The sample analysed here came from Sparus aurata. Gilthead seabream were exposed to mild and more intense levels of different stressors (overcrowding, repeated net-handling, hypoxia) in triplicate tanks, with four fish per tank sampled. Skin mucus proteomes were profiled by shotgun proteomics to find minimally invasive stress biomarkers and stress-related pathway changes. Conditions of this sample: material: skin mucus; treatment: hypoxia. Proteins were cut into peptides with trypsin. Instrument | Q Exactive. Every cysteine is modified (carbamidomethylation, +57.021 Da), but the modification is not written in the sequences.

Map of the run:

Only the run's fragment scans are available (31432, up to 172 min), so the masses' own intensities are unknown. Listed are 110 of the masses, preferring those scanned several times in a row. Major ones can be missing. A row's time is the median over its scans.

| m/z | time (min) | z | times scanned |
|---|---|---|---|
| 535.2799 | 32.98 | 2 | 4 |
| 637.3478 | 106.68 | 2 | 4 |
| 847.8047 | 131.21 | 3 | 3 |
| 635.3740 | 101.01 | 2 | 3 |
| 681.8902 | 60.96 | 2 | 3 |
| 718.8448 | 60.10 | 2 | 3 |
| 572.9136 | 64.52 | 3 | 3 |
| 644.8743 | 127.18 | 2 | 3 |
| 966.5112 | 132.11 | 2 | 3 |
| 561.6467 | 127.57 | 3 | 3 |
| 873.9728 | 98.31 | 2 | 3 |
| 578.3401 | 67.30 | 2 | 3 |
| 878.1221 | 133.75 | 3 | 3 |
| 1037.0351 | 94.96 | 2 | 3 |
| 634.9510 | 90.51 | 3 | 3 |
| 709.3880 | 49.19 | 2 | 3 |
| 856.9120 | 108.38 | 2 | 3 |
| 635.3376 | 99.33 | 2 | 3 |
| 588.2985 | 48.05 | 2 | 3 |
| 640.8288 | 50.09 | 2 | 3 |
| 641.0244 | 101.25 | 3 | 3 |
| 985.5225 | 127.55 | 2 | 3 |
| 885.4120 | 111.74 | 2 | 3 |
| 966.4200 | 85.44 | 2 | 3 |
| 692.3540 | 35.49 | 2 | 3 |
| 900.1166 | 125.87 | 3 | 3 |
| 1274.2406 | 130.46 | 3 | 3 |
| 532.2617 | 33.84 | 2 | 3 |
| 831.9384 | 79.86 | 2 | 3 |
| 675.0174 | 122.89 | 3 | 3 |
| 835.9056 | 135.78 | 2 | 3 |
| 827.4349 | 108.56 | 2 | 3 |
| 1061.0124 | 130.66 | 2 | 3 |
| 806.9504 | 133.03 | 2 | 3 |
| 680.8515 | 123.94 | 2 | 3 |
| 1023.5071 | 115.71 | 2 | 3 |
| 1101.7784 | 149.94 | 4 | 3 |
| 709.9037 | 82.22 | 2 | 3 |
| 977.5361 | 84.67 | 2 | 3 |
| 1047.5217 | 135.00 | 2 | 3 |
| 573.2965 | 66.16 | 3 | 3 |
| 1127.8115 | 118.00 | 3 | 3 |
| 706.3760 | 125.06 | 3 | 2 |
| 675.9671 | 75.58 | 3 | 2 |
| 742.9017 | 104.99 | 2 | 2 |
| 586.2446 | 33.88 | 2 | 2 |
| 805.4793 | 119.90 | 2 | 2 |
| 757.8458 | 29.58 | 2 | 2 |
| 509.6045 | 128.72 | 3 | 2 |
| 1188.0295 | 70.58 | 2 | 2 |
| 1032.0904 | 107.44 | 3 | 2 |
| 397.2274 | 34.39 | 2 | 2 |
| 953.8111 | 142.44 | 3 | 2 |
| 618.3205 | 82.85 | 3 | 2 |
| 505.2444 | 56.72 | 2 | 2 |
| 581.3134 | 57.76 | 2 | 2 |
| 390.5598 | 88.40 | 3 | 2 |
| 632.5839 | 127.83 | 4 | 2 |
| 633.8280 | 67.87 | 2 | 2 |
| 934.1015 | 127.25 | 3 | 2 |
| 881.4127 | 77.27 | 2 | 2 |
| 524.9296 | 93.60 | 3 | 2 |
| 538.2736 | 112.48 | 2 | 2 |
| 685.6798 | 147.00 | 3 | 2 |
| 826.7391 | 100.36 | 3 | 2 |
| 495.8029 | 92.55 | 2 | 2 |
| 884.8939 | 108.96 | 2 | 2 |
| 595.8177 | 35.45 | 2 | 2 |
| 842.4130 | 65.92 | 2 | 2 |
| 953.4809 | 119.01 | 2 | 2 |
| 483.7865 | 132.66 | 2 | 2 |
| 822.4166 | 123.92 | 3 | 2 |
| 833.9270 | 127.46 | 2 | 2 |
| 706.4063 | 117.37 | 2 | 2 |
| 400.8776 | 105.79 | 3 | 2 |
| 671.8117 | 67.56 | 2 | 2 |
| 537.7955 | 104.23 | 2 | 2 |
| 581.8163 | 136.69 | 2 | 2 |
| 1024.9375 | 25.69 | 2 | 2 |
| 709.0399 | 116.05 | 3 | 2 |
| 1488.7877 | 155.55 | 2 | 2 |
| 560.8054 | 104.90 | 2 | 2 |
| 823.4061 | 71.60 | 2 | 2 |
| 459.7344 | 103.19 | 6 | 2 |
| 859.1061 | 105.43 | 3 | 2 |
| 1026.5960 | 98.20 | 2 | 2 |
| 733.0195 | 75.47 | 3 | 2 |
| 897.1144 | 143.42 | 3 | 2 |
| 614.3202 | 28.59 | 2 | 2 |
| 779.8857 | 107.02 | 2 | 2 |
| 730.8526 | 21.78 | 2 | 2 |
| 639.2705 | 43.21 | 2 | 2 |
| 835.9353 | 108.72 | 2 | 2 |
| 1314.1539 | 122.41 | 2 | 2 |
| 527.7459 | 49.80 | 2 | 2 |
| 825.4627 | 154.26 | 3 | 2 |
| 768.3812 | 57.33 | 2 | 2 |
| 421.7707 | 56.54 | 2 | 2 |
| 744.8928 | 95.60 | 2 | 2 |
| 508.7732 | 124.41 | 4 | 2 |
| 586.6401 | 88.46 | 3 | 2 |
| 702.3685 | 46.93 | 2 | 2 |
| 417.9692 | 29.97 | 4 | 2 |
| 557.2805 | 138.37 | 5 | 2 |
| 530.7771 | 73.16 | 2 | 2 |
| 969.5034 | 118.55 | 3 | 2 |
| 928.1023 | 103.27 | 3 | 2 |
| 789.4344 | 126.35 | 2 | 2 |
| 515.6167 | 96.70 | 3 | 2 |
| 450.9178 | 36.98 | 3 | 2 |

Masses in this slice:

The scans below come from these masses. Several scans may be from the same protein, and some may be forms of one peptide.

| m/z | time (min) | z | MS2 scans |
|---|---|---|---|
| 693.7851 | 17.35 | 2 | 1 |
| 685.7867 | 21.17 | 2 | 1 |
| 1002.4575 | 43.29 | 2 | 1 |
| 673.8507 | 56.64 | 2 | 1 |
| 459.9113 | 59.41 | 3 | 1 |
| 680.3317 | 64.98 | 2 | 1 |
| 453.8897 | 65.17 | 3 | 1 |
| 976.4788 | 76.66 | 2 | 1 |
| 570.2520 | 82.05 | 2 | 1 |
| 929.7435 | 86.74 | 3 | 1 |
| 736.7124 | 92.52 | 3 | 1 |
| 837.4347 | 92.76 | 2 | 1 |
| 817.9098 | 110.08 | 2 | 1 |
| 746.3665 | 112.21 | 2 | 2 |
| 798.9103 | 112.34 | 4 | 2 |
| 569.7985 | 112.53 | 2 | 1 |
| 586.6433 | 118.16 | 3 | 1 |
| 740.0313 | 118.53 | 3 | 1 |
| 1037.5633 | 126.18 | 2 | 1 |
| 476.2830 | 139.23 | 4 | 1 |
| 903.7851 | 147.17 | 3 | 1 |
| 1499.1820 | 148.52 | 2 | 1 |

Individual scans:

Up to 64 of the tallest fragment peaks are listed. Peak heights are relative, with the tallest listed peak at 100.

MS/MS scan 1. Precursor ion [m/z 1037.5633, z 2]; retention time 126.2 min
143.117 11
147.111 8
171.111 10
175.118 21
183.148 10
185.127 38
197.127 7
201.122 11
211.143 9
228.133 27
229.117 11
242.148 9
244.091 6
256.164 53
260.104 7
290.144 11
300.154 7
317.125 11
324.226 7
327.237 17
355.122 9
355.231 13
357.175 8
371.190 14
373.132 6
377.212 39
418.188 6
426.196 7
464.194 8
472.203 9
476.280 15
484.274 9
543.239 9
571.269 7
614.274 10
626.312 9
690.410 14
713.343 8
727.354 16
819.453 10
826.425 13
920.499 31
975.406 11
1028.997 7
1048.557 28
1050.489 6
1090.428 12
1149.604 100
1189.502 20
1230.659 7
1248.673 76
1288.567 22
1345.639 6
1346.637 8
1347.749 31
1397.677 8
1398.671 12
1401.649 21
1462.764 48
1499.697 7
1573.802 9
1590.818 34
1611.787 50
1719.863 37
Call: IAAVEQDVVTQTETLVTTR (90%)
Peak assignments:
y1	175.12
y3	377.21
y4	476.28
y6	690.41
y7	819.45
y8	920.50
y9	1048.56
y10	1149.60
y11	1248.67
y12	1347.75
y13	1462.76
y14	1590.82
y15	1719.86
b2	185.13
b3	256.16
b4	355.23
b5	484.27
b7	727.35
b8	826.43
y11-H2O	1230.66
y14-NH3	1573.80
a4	327.24
internal-AV-CO	143.12
internal-AV	171.11
internal-VT	201.12
internal-VE	229.12
internal-AAV	242.15
internal-QD	244.09
internal-AVE	300.15
internal-EQD-H2O	355.12
internal-VEQ	357.18
internal-AAVE	371.19
internal-EQD	373.13
internal-VEQD	472.20
Probably mixed in: QMGFPIIVVDQEQQGDDR (2+), giving b2 260.10, y2 290.14, b3 317.13, b4 464.19, y8 975.41, y9 1090.43, y10 1189.50, y11 1288.57, y12 1401.65, y14 1611.79

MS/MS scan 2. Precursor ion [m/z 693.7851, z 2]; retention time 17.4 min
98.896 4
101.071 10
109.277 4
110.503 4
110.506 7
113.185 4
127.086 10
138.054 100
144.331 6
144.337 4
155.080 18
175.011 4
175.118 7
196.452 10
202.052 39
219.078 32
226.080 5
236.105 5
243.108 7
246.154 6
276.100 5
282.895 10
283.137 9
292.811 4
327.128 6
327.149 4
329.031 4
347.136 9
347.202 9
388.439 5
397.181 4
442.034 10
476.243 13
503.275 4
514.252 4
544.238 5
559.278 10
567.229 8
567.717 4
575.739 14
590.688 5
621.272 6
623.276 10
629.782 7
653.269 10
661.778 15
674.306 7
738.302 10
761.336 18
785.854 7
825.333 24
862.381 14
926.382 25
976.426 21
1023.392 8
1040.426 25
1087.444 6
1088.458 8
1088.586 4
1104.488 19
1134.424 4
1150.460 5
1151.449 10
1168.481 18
Call: AM(+15.99)QNTSDM(+15.99)ETAR (99%)
Peak assignments:
y1	175.12
y2	246.15
y3	347.20
y4	476.24
y5	623.28
y6	738.30
y7	825.33
y8	926.38
y9	1040.43
y10	1168.48
b2	219.08
b3	347.14
y5-CH4SO	559.28
y6-CH4SO	674.31
y7-CH4SO	761.34
y8-CH4SO	862.38
y9-CH4SO	976.43
y9-NH3	1023.39
y10-CH4SO	1104.49
y10-NH3	1151.45
y10-H2O 2+	575.74
b2-CH4SO	155.08
b3-CH4SO	283.14
b4-CH4SO	397.18
precursor-CH4SO 2+	661.78
immonium Q	101.07

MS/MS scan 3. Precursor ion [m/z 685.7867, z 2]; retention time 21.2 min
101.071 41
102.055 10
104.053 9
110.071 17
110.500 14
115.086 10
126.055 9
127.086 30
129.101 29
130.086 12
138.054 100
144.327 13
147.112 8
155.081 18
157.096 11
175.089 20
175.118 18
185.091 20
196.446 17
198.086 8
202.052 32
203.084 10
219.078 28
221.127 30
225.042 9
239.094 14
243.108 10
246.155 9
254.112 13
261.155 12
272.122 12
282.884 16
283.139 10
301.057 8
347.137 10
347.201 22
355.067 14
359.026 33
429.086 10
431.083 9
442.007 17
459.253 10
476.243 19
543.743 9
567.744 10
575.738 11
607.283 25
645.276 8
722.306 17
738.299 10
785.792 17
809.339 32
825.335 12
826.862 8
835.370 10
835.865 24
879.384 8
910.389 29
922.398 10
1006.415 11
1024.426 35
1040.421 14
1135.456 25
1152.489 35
Against scan 2, this peptide measures about 16.00 Da lighter. Recurring here: that scan's b2, b3, y1, y2, y3 and y4. Shifted by that mass: scan 2's y5 to 607.28, y6 to 722.31, y7 to 809.34, y8 to 910.39, y9 to 1024.43.
Call: AM(+15.99)QNTSDMETAR (99%)
Peak assignments:
y1	175.12
y2	246.16
y3	347.20
y4	476.24
y5	607.28
y6	722.31
y7	809.34
y8	910.39
y9	1024.43
y10	1152.49
b2	219.08
b3	347.14
y9-H2O	1006.42
y10-NH3	1135.46
y10-H2O 2+	567.74
b2-CH4SO	155.08
b3-CH4SO	283.14
immonium Q	101.07
immonium E	102.06
immonium M	104.05

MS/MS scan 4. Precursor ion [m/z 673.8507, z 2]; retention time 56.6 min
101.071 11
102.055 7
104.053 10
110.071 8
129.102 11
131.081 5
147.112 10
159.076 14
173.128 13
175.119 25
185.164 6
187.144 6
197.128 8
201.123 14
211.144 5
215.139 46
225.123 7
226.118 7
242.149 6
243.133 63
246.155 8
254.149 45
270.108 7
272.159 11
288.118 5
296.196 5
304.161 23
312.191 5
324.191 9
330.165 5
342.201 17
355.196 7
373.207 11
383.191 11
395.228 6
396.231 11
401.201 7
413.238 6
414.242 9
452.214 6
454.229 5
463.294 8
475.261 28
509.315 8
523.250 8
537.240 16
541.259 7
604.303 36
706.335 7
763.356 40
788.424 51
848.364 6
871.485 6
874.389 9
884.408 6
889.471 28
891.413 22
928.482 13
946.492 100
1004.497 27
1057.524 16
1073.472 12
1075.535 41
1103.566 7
Call: ASLEGTLAETQAR (99%)
Peak assignments:
y1	175.12
y2	246.16
y4	475.26
y5	604.30
y7	788.42
y8	889.47
y9	946.49
y10	1075.54
b2	159.08
b3	272.16
b4	401.20
y9-H2O	928.48
y10-H2O	1057.52
b3-H2O	254.15
b4-H2O	383.19
b6-H2O	541.26
a2	131.08
a4	373.21
internal-SL-CO	173.13
internal-TL-CO	187.14
internal-TL-H2O	197.13
internal-SL	201.12
internal-TL	215.14
internal-LE-H2O	225.12
internal-LE	243.13
internal-EGT-H2O	270.11
internal-EGT	288.12
internal-SLE	330.17
immonium Q	101.07
immonium E	102.06

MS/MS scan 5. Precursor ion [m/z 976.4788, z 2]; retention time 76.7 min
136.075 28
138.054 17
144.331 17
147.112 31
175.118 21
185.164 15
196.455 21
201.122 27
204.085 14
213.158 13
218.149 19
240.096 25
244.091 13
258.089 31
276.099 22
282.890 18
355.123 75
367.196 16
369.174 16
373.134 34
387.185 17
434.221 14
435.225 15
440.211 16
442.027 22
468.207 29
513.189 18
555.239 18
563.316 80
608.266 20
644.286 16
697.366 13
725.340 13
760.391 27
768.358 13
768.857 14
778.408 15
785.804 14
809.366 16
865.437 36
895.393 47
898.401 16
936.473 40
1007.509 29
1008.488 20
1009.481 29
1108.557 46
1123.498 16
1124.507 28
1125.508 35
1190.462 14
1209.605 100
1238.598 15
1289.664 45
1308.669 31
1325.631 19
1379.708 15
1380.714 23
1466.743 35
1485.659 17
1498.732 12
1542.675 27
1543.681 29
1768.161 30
Call: EQDLSAVTTAASSQPVGYK (90%)
Peak assignments:
y1	147.11
y3	367.20
y5	563.32
y7	778.41
y8	865.44
y9	936.47
y10	1007.51
y11	1108.56
y12	1209.61
y13	1308.67
y14	1379.71
y15	1466.74
b3	373.13
b6	644.29
y7-H2O	760.39
b2-H2O	240.10
b3-H2O	355.12
b4-H2O	468.21
b5-H2O	555.24
b7-H2O	725.34
internal-LS	201.12
internal-QD	244.09
internal-DLSA	387.19
immonium Y	136.08
y14 13C	1380.71

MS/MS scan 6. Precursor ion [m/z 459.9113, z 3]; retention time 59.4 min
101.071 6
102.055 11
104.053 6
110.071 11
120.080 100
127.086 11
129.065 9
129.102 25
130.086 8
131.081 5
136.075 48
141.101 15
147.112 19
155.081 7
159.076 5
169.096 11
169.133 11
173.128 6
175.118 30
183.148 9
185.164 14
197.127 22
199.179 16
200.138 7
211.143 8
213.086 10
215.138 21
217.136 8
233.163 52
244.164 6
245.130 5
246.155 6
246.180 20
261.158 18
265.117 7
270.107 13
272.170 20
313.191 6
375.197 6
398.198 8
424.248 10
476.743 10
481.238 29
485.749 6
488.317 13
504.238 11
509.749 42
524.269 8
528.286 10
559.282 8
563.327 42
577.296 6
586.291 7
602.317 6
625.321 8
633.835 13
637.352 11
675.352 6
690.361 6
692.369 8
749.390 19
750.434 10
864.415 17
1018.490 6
Call: FLVGPDGEPYKR (99%)
Peak assignments:
y1	175.12
y4	563.33
y5	692.37
y6	749.39
y6 2+	375.20
y7	864.42
y8 2+	481.24
y9	1018.49
y9 2+	509.75
y10 2+	559.28
b2	261.16
a2	233.16
internal-GP-CO	127.09
internal-GP	155.08
internal-PD	213.09
internal-GPD	270.11
immonium E	102.06
immonium F	120.08
immonium Y	136.08

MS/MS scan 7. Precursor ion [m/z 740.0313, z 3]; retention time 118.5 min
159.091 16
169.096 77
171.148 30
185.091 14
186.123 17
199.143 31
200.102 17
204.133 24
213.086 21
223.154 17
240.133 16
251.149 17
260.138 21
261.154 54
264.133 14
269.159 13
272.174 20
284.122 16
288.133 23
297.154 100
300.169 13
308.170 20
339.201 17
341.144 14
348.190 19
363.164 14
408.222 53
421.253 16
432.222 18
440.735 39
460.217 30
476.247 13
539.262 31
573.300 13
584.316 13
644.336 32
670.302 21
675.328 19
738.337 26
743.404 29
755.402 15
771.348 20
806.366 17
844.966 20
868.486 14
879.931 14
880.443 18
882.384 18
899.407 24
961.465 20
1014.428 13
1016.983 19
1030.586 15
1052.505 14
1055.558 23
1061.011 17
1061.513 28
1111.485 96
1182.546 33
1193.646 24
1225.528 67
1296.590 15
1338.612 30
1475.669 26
Call: PAQYIAVHINPDQTMMFGGK (99%)
Peak assignments:
y2	204.13
y3	261.15
y4	408.22
y5	539.26
y6	670.30
y7	771.35
y8	899.41
y9	1014.43
y10	1111.49
y11	1225.53
y12	1338.61
y13	1475.67
y13 2+	738.34
y16 2+	879.93
y17 2+	961.47
y19 2+	1061.01
b2	169.10
b3	297.15
b4	460.22
b5	573.30
b6	644.34
b7	743.40
b8 2+	440.74
y2-H2O	186.12
y8-NH3	882.38
y18-NH3 2+	1016.98
y19-NH3 2+	1052.51
b8-NH3 2+	432.22
a3	269.16
internal-PD-CO	185.09
internal-AQ	200.10
internal-PD	213.09
internal-HI-CO	223.15
internal-HI	251.15
internal-AVH	308.17
internal-PDQ	341.14
internal-YIA	348.19
internal-AQY	363.16
internal-IAVH	421.25
internal-AQYI	476.25
y19 2+ 13C	1061.51

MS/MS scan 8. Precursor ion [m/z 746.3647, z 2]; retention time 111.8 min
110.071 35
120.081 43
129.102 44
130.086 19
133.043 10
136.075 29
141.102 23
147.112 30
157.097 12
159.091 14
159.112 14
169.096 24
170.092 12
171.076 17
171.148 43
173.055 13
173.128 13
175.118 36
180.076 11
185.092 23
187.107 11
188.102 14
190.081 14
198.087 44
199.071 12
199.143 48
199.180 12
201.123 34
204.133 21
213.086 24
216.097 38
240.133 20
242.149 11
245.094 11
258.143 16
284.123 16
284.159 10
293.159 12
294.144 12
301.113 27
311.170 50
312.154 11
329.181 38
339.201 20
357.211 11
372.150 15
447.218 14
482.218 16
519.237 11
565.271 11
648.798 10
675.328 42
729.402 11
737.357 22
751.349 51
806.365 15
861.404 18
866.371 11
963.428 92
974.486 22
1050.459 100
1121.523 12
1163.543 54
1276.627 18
Call: QSIISPDWNFER (99%)
Peak assignments:
y1	175.12
y4	565.27
y5	751.35
y6	866.37
y7	963.43
y7 2+	482.22
y8	1050.46
y9	1163.54
y10	1276.63
b2	216.10
b3	329.18
b2-H2O	198.09
b2-NH3	199.07
b3-H2O	311.17
b3-NH3	312.15
a2	188.10
precursor-H2O 2+	737.36
internal-SP-CO	157.10
internal-SI-CO	173.13
internal-SP	185.09
internal-SI	201.12
internal-PD	213.09
immonium F	120.08
immonium W	159.09

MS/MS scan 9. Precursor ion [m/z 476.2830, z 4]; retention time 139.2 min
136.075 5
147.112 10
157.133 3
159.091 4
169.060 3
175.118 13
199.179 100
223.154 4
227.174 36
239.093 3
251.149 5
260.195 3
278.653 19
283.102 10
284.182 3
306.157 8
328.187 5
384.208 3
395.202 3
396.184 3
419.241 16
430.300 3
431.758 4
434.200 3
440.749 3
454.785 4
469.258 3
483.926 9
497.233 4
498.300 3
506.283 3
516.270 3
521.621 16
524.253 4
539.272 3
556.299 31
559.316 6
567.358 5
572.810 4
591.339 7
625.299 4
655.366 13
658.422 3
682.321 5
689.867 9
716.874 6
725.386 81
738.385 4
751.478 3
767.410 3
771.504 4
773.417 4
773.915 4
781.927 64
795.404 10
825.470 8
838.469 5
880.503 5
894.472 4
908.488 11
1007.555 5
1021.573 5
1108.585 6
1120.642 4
Call: LIILANRGPEGLVHIMR (99%)
Peak assignments:
y1	175.12
y2	306.16
y3	419.24
y4	556.30
y4 2+	278.65
y5	655.37
y5 2+	328.19
y7	825.47
y10	1108.59
y12 2+	689.87
y13 2+	725.39
y13 3+	483.93
y14 2+	781.93
y14 3+	521.62
y15 2+	838.47
y15 3+	559.32
b2	227.17
y4-NH3	539.27
y13-NH3 2+	716.87
y14-NH3 2+	773.42
a2	199.18
internal-HI-CO	223.15
internal-HI	251.15
y14-NH3 2+ 13C	773.92

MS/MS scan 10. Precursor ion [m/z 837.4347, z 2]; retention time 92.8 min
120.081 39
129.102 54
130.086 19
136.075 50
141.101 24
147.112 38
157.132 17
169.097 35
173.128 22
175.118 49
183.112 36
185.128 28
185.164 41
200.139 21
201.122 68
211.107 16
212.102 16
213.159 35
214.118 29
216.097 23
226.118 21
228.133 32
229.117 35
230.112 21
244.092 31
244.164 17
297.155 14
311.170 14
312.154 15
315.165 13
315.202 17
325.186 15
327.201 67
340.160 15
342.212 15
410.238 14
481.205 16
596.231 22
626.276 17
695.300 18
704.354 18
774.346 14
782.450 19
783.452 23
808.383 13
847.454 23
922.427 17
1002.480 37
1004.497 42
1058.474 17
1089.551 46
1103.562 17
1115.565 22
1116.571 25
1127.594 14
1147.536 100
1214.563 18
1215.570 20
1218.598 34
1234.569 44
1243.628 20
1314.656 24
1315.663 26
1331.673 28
Call: LVNLSPQNLVDCSSK (90%)
Peak assignments:
y1	147.11
y4	481.21
y5	596.23
y6	695.30
y7	808.38
y8	922.43
y10	1147.54
y11	1234.57
b2	213.16
b3	327.20
y1-H2O	129.10
y1-NH3	130.09
a2	185.16
internal-NLS-H2O	297.16
internal-NLS	315.17
internal-PQN	340.16

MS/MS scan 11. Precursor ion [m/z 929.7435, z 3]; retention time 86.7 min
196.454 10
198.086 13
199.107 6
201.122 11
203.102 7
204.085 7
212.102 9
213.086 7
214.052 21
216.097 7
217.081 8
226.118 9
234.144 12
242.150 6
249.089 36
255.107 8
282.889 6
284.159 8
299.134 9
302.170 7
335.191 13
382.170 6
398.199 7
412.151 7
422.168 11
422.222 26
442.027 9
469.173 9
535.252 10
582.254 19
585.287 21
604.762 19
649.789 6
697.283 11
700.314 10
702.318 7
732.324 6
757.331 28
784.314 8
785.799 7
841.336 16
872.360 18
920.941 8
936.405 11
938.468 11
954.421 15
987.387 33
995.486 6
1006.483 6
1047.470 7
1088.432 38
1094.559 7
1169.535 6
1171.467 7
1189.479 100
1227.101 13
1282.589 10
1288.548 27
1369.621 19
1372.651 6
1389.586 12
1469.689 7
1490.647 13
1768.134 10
Call: TM(+15.99)YGLDSGIQSGATTVTTDDGDYSTSK (99%)
Peak assignments:
y2	234.14
y3	335.19
y4	422.22
y5	585.29
y6	700.31
y7	757.33
y8	872.36
y9	987.39
y10	1088.43
y11	1189.48
y12	1288.55
y13	1389.59
y14	1490.65
b2	249.09
b3	412.15
b4	469.17
b5	582.25
b6	697.28
b7	784.31
b8	841.34
b9	954.42
y4-NH3 2+	203.10
y11-H2O	1171.47
b9-H2O	936.41
internal-QS-H2O	198.09
internal-TV	201.12
internal-QS	216.10
internal-TD	217.08
internal-IQ	242.15
internal-TTV-H2O	284.16
internal-TTV	302.17

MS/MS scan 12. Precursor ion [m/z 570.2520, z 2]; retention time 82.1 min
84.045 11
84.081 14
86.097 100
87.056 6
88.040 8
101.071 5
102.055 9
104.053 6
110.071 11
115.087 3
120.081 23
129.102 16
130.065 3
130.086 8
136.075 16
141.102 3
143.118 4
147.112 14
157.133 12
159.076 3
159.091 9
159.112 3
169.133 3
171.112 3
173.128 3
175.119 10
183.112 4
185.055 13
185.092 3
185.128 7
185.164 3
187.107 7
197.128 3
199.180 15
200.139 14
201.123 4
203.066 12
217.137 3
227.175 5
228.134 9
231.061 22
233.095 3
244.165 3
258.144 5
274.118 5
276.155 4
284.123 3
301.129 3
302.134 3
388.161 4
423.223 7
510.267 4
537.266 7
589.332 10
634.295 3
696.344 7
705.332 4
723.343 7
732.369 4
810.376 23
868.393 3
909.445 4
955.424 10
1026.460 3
Call: DDVSWNFEK (99%)
Peak assignments:
y1	147.11
y2	276.16
y3	423.22
y4	537.27
y5	723.34
y6	810.38
y7	909.45
b2	231.06
y1-H2O	129.10
y1-NH3	130.09
y2-H2O	258.14
y5-H2O	705.33
a1	88.04
a2	203.07
a3	302.13
internal-SWN	388.16
immonium E-H2O	84.05
immonium K-NH3	84.08
immonium N	87.06
immonium E	102.06
immonium F	120.08
immonium W	159.09

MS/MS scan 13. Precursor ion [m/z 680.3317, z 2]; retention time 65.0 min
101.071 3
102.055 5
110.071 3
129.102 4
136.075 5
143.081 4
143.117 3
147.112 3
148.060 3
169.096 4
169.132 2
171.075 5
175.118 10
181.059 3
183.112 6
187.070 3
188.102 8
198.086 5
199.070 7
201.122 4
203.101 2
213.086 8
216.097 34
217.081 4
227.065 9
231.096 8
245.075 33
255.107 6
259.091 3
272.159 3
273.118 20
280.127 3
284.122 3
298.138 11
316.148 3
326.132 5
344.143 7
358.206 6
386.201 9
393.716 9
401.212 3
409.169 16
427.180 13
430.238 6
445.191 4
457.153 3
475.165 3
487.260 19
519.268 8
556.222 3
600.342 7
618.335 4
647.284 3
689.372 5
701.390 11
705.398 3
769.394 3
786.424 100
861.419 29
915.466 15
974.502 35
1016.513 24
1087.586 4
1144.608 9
Call: EDVTEPAVCALR (99%)
Peak assignments:
y1	175.12
y4	519.27
y5	618.34
y6	689.37
y7	786.42
y7 2+	393.72
y8	915.47
y9	1016.51
b2	245.08
b3	344.14
b4	445.19
y7-NH3	769.39
b2-H2O	227.07
b3-H2O	326.13
b4-H2O	427.18
b5-H2O	556.22
a1	102.06
a2	217.08
a3	316.15
internal-PA	169.10
internal-VT-H2O	183.11
internal-VT	201.12
internal-TE-CO	203.10
internal-TE-H2O	213.09
internal-TE	231.10
internal-EPA-H2O	280.13
internal-EPA	298.14
Probably mixed in: NTGIICTIGPASR (2+), giving b2 216.10, b3 273.12, b4 386.20, y4 430.24, y5 487.26, y6 600.34, y7 701.39, y8 861.42, y9 974.50, y10 1087.59, y11 1144.61

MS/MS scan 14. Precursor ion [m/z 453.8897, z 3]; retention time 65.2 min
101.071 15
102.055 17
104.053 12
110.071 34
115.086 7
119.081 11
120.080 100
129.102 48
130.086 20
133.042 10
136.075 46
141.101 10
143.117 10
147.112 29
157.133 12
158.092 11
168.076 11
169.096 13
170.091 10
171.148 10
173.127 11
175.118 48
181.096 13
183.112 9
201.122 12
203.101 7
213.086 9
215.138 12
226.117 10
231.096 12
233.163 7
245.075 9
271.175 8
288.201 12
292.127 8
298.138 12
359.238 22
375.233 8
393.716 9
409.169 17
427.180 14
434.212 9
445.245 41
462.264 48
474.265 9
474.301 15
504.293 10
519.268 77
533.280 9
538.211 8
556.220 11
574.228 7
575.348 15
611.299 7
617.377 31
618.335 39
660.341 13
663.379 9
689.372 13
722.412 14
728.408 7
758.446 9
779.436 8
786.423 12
The same neutral mass as scan 13, at another charge and at about the same time. The peaks in common include scan 13's b2, y1, y4, y5, y6, y7 and y7 2+.
Call: EDVTEPAVCALR (99%)
Peak assignments:
y1	175.12
y2	288.20
y3	359.24
y4	519.27
y5	618.34
y6	689.37
y7	786.42
y7 2+	393.72
b2	245.08
b5	574.23
y1-NH3	158.09
y2-NH3	271.18
b4-H2O	427.18
b5-H2O	556.22
a1	102.06
internal-EPA	298.14
immonium C(cam)	133.04

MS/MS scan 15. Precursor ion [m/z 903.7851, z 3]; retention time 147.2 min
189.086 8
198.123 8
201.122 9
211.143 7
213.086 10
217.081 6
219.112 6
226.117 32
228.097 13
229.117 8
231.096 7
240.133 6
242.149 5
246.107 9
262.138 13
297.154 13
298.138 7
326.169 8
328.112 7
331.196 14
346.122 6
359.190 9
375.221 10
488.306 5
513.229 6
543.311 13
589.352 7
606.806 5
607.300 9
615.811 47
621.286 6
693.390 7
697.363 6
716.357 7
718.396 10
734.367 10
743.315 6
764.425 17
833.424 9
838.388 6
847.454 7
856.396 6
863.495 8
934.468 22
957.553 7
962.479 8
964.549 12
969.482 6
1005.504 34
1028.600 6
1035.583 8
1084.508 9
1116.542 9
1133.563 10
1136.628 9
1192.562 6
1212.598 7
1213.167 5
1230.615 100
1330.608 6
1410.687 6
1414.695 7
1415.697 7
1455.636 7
Call: STGIFDLLDTESSLPQATDETLLDK (99%)
Peak assignments:
y2	262.14
y3	375.22
y4	488.31
y5	589.35
y6	718.40
y7	833.42
y8	934.47
y9	1005.50
y10	1133.56
y11	1230.62
y11 2+	615.81
b2	189.09
b3	246.11
b4	359.19
b6	621.29
b7	734.37
b8	847.45
b9	962.48
b11	1192.56
y10-NH3	1116.54
y11-H2O	1212.60
y11-H2O 2+	606.81
y11-NH3 2+	607.30
b3-H2O	228.10
b7-H2O	716.36
a4	331.20
internal-PQ-CO	198.12
internal-SL	201.12
internal-LP	211.14
internal-TE-H2O	213.09
internal-DT	217.08
internal-PQ	226.12
internal-DL	229.12
internal-TE	231.10
internal-PQA	297.15
internal-DTE-H2O	328.11
internal-DTE	346.12
internal-PQATD	513.23

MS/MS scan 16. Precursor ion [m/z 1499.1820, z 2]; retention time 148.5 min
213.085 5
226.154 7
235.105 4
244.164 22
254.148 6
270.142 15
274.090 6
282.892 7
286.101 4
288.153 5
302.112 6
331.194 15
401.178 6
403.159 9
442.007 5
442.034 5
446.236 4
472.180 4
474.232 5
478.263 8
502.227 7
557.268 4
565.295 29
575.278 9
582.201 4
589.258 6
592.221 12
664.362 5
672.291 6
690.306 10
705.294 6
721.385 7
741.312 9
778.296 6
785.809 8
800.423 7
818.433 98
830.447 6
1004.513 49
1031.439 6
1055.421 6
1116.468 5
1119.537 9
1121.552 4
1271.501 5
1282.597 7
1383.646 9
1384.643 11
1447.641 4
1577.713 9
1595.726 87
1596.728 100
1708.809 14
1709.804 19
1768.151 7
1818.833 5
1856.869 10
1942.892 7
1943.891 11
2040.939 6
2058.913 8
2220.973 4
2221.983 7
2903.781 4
Call: STVWDTSYDSFLPDTYDWPGVSFSPK (99%)
Peak assignments:
y2	244.16
y3	331.19
y4	478.26
y5	565.30
y6	664.36
y7	721.39
y8	818.43
y9	1004.51
y10	1119.54
y11	1282.60
y12	1383.65
y14	1595.73
y15	1708.81
y17	1942.89
b3	288.15
b4	474.23
b5	589.26
b6	690.31
b9	1055.42
y2-H2O	226.15
y8-H2O	800.42
y14-H2O	1577.71
b3-H2O	270.14
b6-H2O	672.29
b11-H2O	1271.50
a4	446.24
internal-PD	213.09
internal-SF	235.11
internal-PGV	254.15
internal-WD	302.11
internal-VWD	401.18
internal-WDT	403.16
internal-TVWD	502.23
internal-PGVSFS	575.28
internal-PDTYD	592.22
internal-PDTYDW	778.30
y12 13C	1384.64
y14 13C	1596.73
y15 13C	1709.80
y17 13C	1943.89

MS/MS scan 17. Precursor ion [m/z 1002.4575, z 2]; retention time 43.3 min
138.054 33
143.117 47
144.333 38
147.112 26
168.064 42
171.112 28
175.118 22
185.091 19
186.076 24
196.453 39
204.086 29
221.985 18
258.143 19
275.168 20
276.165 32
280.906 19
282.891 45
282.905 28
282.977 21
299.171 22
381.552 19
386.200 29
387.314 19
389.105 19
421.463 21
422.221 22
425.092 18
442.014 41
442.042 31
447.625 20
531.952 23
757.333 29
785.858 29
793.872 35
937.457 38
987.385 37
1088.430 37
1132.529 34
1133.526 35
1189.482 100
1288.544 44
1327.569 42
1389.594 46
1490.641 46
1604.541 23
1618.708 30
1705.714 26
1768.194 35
Compared with scan 11, the neutral mass is about 783.31 Da lighter. The peaks in common include that scan's y4, y7, y9, y10, y11, y12, y13 and y14. Moved by the same mass: scan 11's b9 to 171.11 (b2 here).
Call: GIQSGATTVTTDDGDYSTSK (99%)
Peak assignments:
y1	147.11
y4	422.22
y7	757.33
y9	987.39
y10	1088.43
y11	1189.48
y12	1288.54
y13	1389.59
y14	1490.64
y16	1618.71
y17	1705.71
b2	171.11
b3	299.17
b4	386.20
a2	143.12

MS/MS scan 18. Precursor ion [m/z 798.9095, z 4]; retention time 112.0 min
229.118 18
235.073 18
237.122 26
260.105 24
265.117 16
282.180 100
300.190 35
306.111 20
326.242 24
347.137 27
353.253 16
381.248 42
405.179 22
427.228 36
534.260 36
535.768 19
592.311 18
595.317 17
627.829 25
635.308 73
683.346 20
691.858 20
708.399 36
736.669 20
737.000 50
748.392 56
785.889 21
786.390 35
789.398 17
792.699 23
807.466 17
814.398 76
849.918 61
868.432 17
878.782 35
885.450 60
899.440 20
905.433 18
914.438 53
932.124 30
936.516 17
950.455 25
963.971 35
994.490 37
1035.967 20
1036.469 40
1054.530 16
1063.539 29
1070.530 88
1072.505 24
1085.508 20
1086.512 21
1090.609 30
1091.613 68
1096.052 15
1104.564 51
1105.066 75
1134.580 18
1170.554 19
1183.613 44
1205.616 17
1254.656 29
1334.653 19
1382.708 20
Call: VLSVCPSNKPAIVEAGGMQALGQHLTGSSQR (99%)
Peak assignments:
y5	534.26
y6	635.31
y7	748.39
y8	885.45
y10	1070.53
y10 2+	535.77
y11	1183.61
y11 2+	592.31
y12	1254.66
y12 2+	627.83
y13	1382.71
y13 2+	691.86
y15 2+	785.89
y16 2+	814.40
y17 2+	849.92
y18 2+	914.44
y19 2+	963.97
y22 2+	1104.56
y26 3+	878.78
y27 3+	932.12
b3	300.19
y13-NH3 2+	683.35
y18-H2O 2+	905.43
y22-NH3 2+	1096.05
b3-H2O	282.18
b4-H2O	381.25
internal-VE	229.12
internal-VC	260.11
internal-SVC	347.14
internal-PSNK	427.23
internal-PSNKPA	595.32
y15 2+ 13C	786.39
y22 2+ 13C	1105.07

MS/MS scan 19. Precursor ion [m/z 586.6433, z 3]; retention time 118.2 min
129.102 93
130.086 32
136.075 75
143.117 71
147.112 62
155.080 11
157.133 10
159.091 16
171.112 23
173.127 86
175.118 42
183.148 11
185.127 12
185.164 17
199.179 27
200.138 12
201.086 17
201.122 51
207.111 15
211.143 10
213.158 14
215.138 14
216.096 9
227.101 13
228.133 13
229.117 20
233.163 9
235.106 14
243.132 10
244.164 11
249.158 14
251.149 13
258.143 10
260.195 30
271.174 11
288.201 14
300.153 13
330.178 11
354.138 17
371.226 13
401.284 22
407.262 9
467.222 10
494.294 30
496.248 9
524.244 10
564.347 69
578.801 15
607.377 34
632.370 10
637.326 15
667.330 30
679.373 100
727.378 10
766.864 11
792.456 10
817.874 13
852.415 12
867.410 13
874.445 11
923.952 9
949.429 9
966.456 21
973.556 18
Call: GLDTHITNNLDYLIR (99%)
Peak assignments:
y1	175.12
y2	288.20
y3	401.28
y4	564.35
y5	679.37
y6	792.46
b2	171.11
b5	524.24
b6	637.33
b8	852.42
b9	966.46
y2-NH3	271.17
b9-NH3	949.43
a2	143.12
a3	258.14
a5	496.25
internal-DTH	354.14
internal-LDTH	467.22
immonium Y	136.08
Probably mixed in: KIEPELKDDSAVTSHDSSTNGLISFLK (5+), giving y1 147.11, y2 260.20, b3 371.23, y3 407.26, y4 494.29, y5 607.38

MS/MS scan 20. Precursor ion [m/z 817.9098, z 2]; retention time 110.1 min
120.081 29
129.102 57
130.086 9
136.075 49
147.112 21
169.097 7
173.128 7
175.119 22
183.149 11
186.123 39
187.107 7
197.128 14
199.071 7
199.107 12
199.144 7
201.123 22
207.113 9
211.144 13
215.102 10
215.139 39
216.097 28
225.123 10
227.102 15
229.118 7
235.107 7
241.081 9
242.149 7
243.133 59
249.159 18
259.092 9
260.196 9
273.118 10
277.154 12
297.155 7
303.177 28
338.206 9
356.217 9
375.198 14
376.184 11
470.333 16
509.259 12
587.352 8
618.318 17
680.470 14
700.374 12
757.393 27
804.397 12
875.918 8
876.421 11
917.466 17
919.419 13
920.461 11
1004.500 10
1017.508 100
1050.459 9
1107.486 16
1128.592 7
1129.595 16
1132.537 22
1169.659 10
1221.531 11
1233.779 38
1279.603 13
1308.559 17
Call: ELLFDPYGPNTNVR (99%)
Peak assignments:
y1	175.12
y6	700.37
y7	757.39
y8	920.46
y9	1017.51
y9 2+	509.26
y10	1132.54
y11	1279.60
b2	243.13
b3	356.22
b5	618.32
b2-H2O	225.12
b3-H2O	338.21
a2	215.14
internal-LFD	376.18
immonium F	120.08
immonium Y	136.08
Probably mixed in: VDISNGMDWSLDQR (2+), giving b2 215.10, y2 303.18, y6 804.40, y7 919.42, y8 1050.46, y9 1107.49, y10 1221.53, y11 1308.56

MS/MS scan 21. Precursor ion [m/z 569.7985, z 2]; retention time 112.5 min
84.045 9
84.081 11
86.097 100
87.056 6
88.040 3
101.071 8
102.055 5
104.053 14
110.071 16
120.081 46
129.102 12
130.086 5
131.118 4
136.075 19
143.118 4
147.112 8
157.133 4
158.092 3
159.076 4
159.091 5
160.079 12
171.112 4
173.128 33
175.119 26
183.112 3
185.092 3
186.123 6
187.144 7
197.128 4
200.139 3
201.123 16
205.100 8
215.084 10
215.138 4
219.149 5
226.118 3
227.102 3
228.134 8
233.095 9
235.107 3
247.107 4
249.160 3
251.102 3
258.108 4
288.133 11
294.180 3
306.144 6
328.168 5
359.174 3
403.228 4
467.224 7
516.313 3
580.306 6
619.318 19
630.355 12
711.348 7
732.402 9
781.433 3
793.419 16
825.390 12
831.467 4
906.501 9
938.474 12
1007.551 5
Call: SILNMIYER (99%)
Peak assignments:
y1	175.12
y3	467.22
y4	580.31
y5	711.35
y6	825.39
y7	938.47
b2	201.12
y1-NH3	158.09
b2-H2O	183.11
a2	173.13
internal-LN-CO	200.14
internal-LN	228.13
internal-LNM	359.17
immonium E-H2O	84.05
immonium L/I	86.10
immonium N	87.06
immonium E	102.06
immonium M	104.05
immonium Y	136.08

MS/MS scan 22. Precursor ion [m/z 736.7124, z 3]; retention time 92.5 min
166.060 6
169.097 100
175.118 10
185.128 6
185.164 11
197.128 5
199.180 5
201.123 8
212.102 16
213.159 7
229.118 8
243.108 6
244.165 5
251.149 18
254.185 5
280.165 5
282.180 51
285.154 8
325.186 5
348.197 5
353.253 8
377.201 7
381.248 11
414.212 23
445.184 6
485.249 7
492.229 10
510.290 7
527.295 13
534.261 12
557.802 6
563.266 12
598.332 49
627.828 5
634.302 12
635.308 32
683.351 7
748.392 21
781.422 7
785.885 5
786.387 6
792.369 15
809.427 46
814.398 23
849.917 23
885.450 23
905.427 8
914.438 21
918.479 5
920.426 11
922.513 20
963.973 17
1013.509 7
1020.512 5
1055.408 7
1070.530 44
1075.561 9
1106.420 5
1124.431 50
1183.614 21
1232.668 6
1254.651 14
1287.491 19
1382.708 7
Relative to scan 18, the neutral mass is about 984.49 Da lighter. The peaks in common include scan 18's y12, y12 2+, y13, y15 2+, y16 2+, y17 2+, y18 2+ and y19 2+.
Call: PAIVEAGGMQALGQHLTGSSQR (99%)
Peak assignments:
y1	175.12
y5	534.26
y6	635.31
y7	748.39
y8	885.45
y9	1013.51
y10	1070.53
y11	1183.61
y12	1254.65
y12 2+	627.83
y13	1382.71
y15 2+	785.89
y16 2+	814.40
y17 2+	849.92
y18 2+	914.44
y19 2+	963.97
y20 2+	1020.51
b2	169.10
b3	282.18
b4	381.25
b5	510.29
y13-NH3 2+	683.35
y18-H2O 2+	905.43
a3	254.19
a4	353.25
internal-AI	185.13
internal-IV-CO	185.16
internal-VE-CO	201.12
internal-IV	213.16
internal-VE	229.12
internal-HL	251.15
y15 2+ 13C	786.39

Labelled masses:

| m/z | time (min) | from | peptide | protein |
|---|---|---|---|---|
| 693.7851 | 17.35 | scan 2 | AM(+15.99)QNTSDM(+15.99)ETAR | JUP |
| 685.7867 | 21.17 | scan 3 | AM(+15.99)QNTSDMETAR | JUP |
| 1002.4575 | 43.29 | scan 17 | GIQSGATTVTTDDGDYSTSK | JUP |
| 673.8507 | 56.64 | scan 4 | ASLEGTLAETQAR | krt98 (or a close relative) |
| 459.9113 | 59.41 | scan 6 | FLVGPDGEPYKR | Uncharacterized protein (A0ACD6B6X9) |
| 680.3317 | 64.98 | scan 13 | EDVTEPAVCALR | JUP |
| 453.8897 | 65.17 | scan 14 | EDVTEPAVCALR | JUP |
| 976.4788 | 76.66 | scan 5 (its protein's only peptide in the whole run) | EQDLSAVTTAASSQPVGYK | casc3 (rests on one peptide) |
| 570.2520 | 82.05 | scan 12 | DDVSWNFEK | Uncharacterized protein (A0ACD6B6X9) |
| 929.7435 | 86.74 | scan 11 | TM(+15.99)YGLDSGIQSGATTVTTDDGDYSTSK | JUP |
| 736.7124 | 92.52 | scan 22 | PAIVEAGGMQALGQHLTGSSQR | JUP |
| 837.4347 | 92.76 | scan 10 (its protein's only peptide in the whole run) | LVNLSPQNLVDCSSK | Cathepsin S, ortholog2, tandem duplicate 1 (A0A671VID0) (rests on one peptide) |
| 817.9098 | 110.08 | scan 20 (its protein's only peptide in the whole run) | ELLFDPYGPNTNVR | ZC3H7A (rests on one peptide) |
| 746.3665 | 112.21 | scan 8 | QSIISPDWNFER | NSF |
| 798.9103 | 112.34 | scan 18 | VLSVCPSNKPAIVEAGGMQALGQHLTGSSQR | JUP |
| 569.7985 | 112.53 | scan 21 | SILNMIYER | XAB2 |
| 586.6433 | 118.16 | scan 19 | GLDTHITNNLDYLIR | TTLL12 |
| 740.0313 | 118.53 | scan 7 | PAQYIAVHINPDQTMMFGGK | MIF |
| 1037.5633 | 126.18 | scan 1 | IAAVEQDVVTQTETLVTTR | krt98 (or a close relative) |
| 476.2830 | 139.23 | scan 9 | LIILANRGPEGLVHIMR | JUP |
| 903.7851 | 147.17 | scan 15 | STGIFDLLDTESSLPQATDETLLDK | myo9b |
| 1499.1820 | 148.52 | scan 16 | STVWDTSYDSFLPDTYDWPGVSFSPK | ME2 |

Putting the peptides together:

- Scans 1 and 4: 2 peptides of Keratin 98 (krt98, A0A671TV51). These scans cover residues 249-267 and 292-304 of its 432 residues.
- Scans 2, 3, 9, 11, 13, 14, 17, 18 and 22: 7 peptides of Junction plakoglobin a (JUP, A0A671TTF4). These scans cover residues 21-47, 179-190, 291-307, 324-354 and 436-447 of its 724 residues.
- Scans 6 and 12: 2 peptides of Uncharacterized protein (A0ACD6B6X9). These scans cover residues 149-169 of its 191 residues.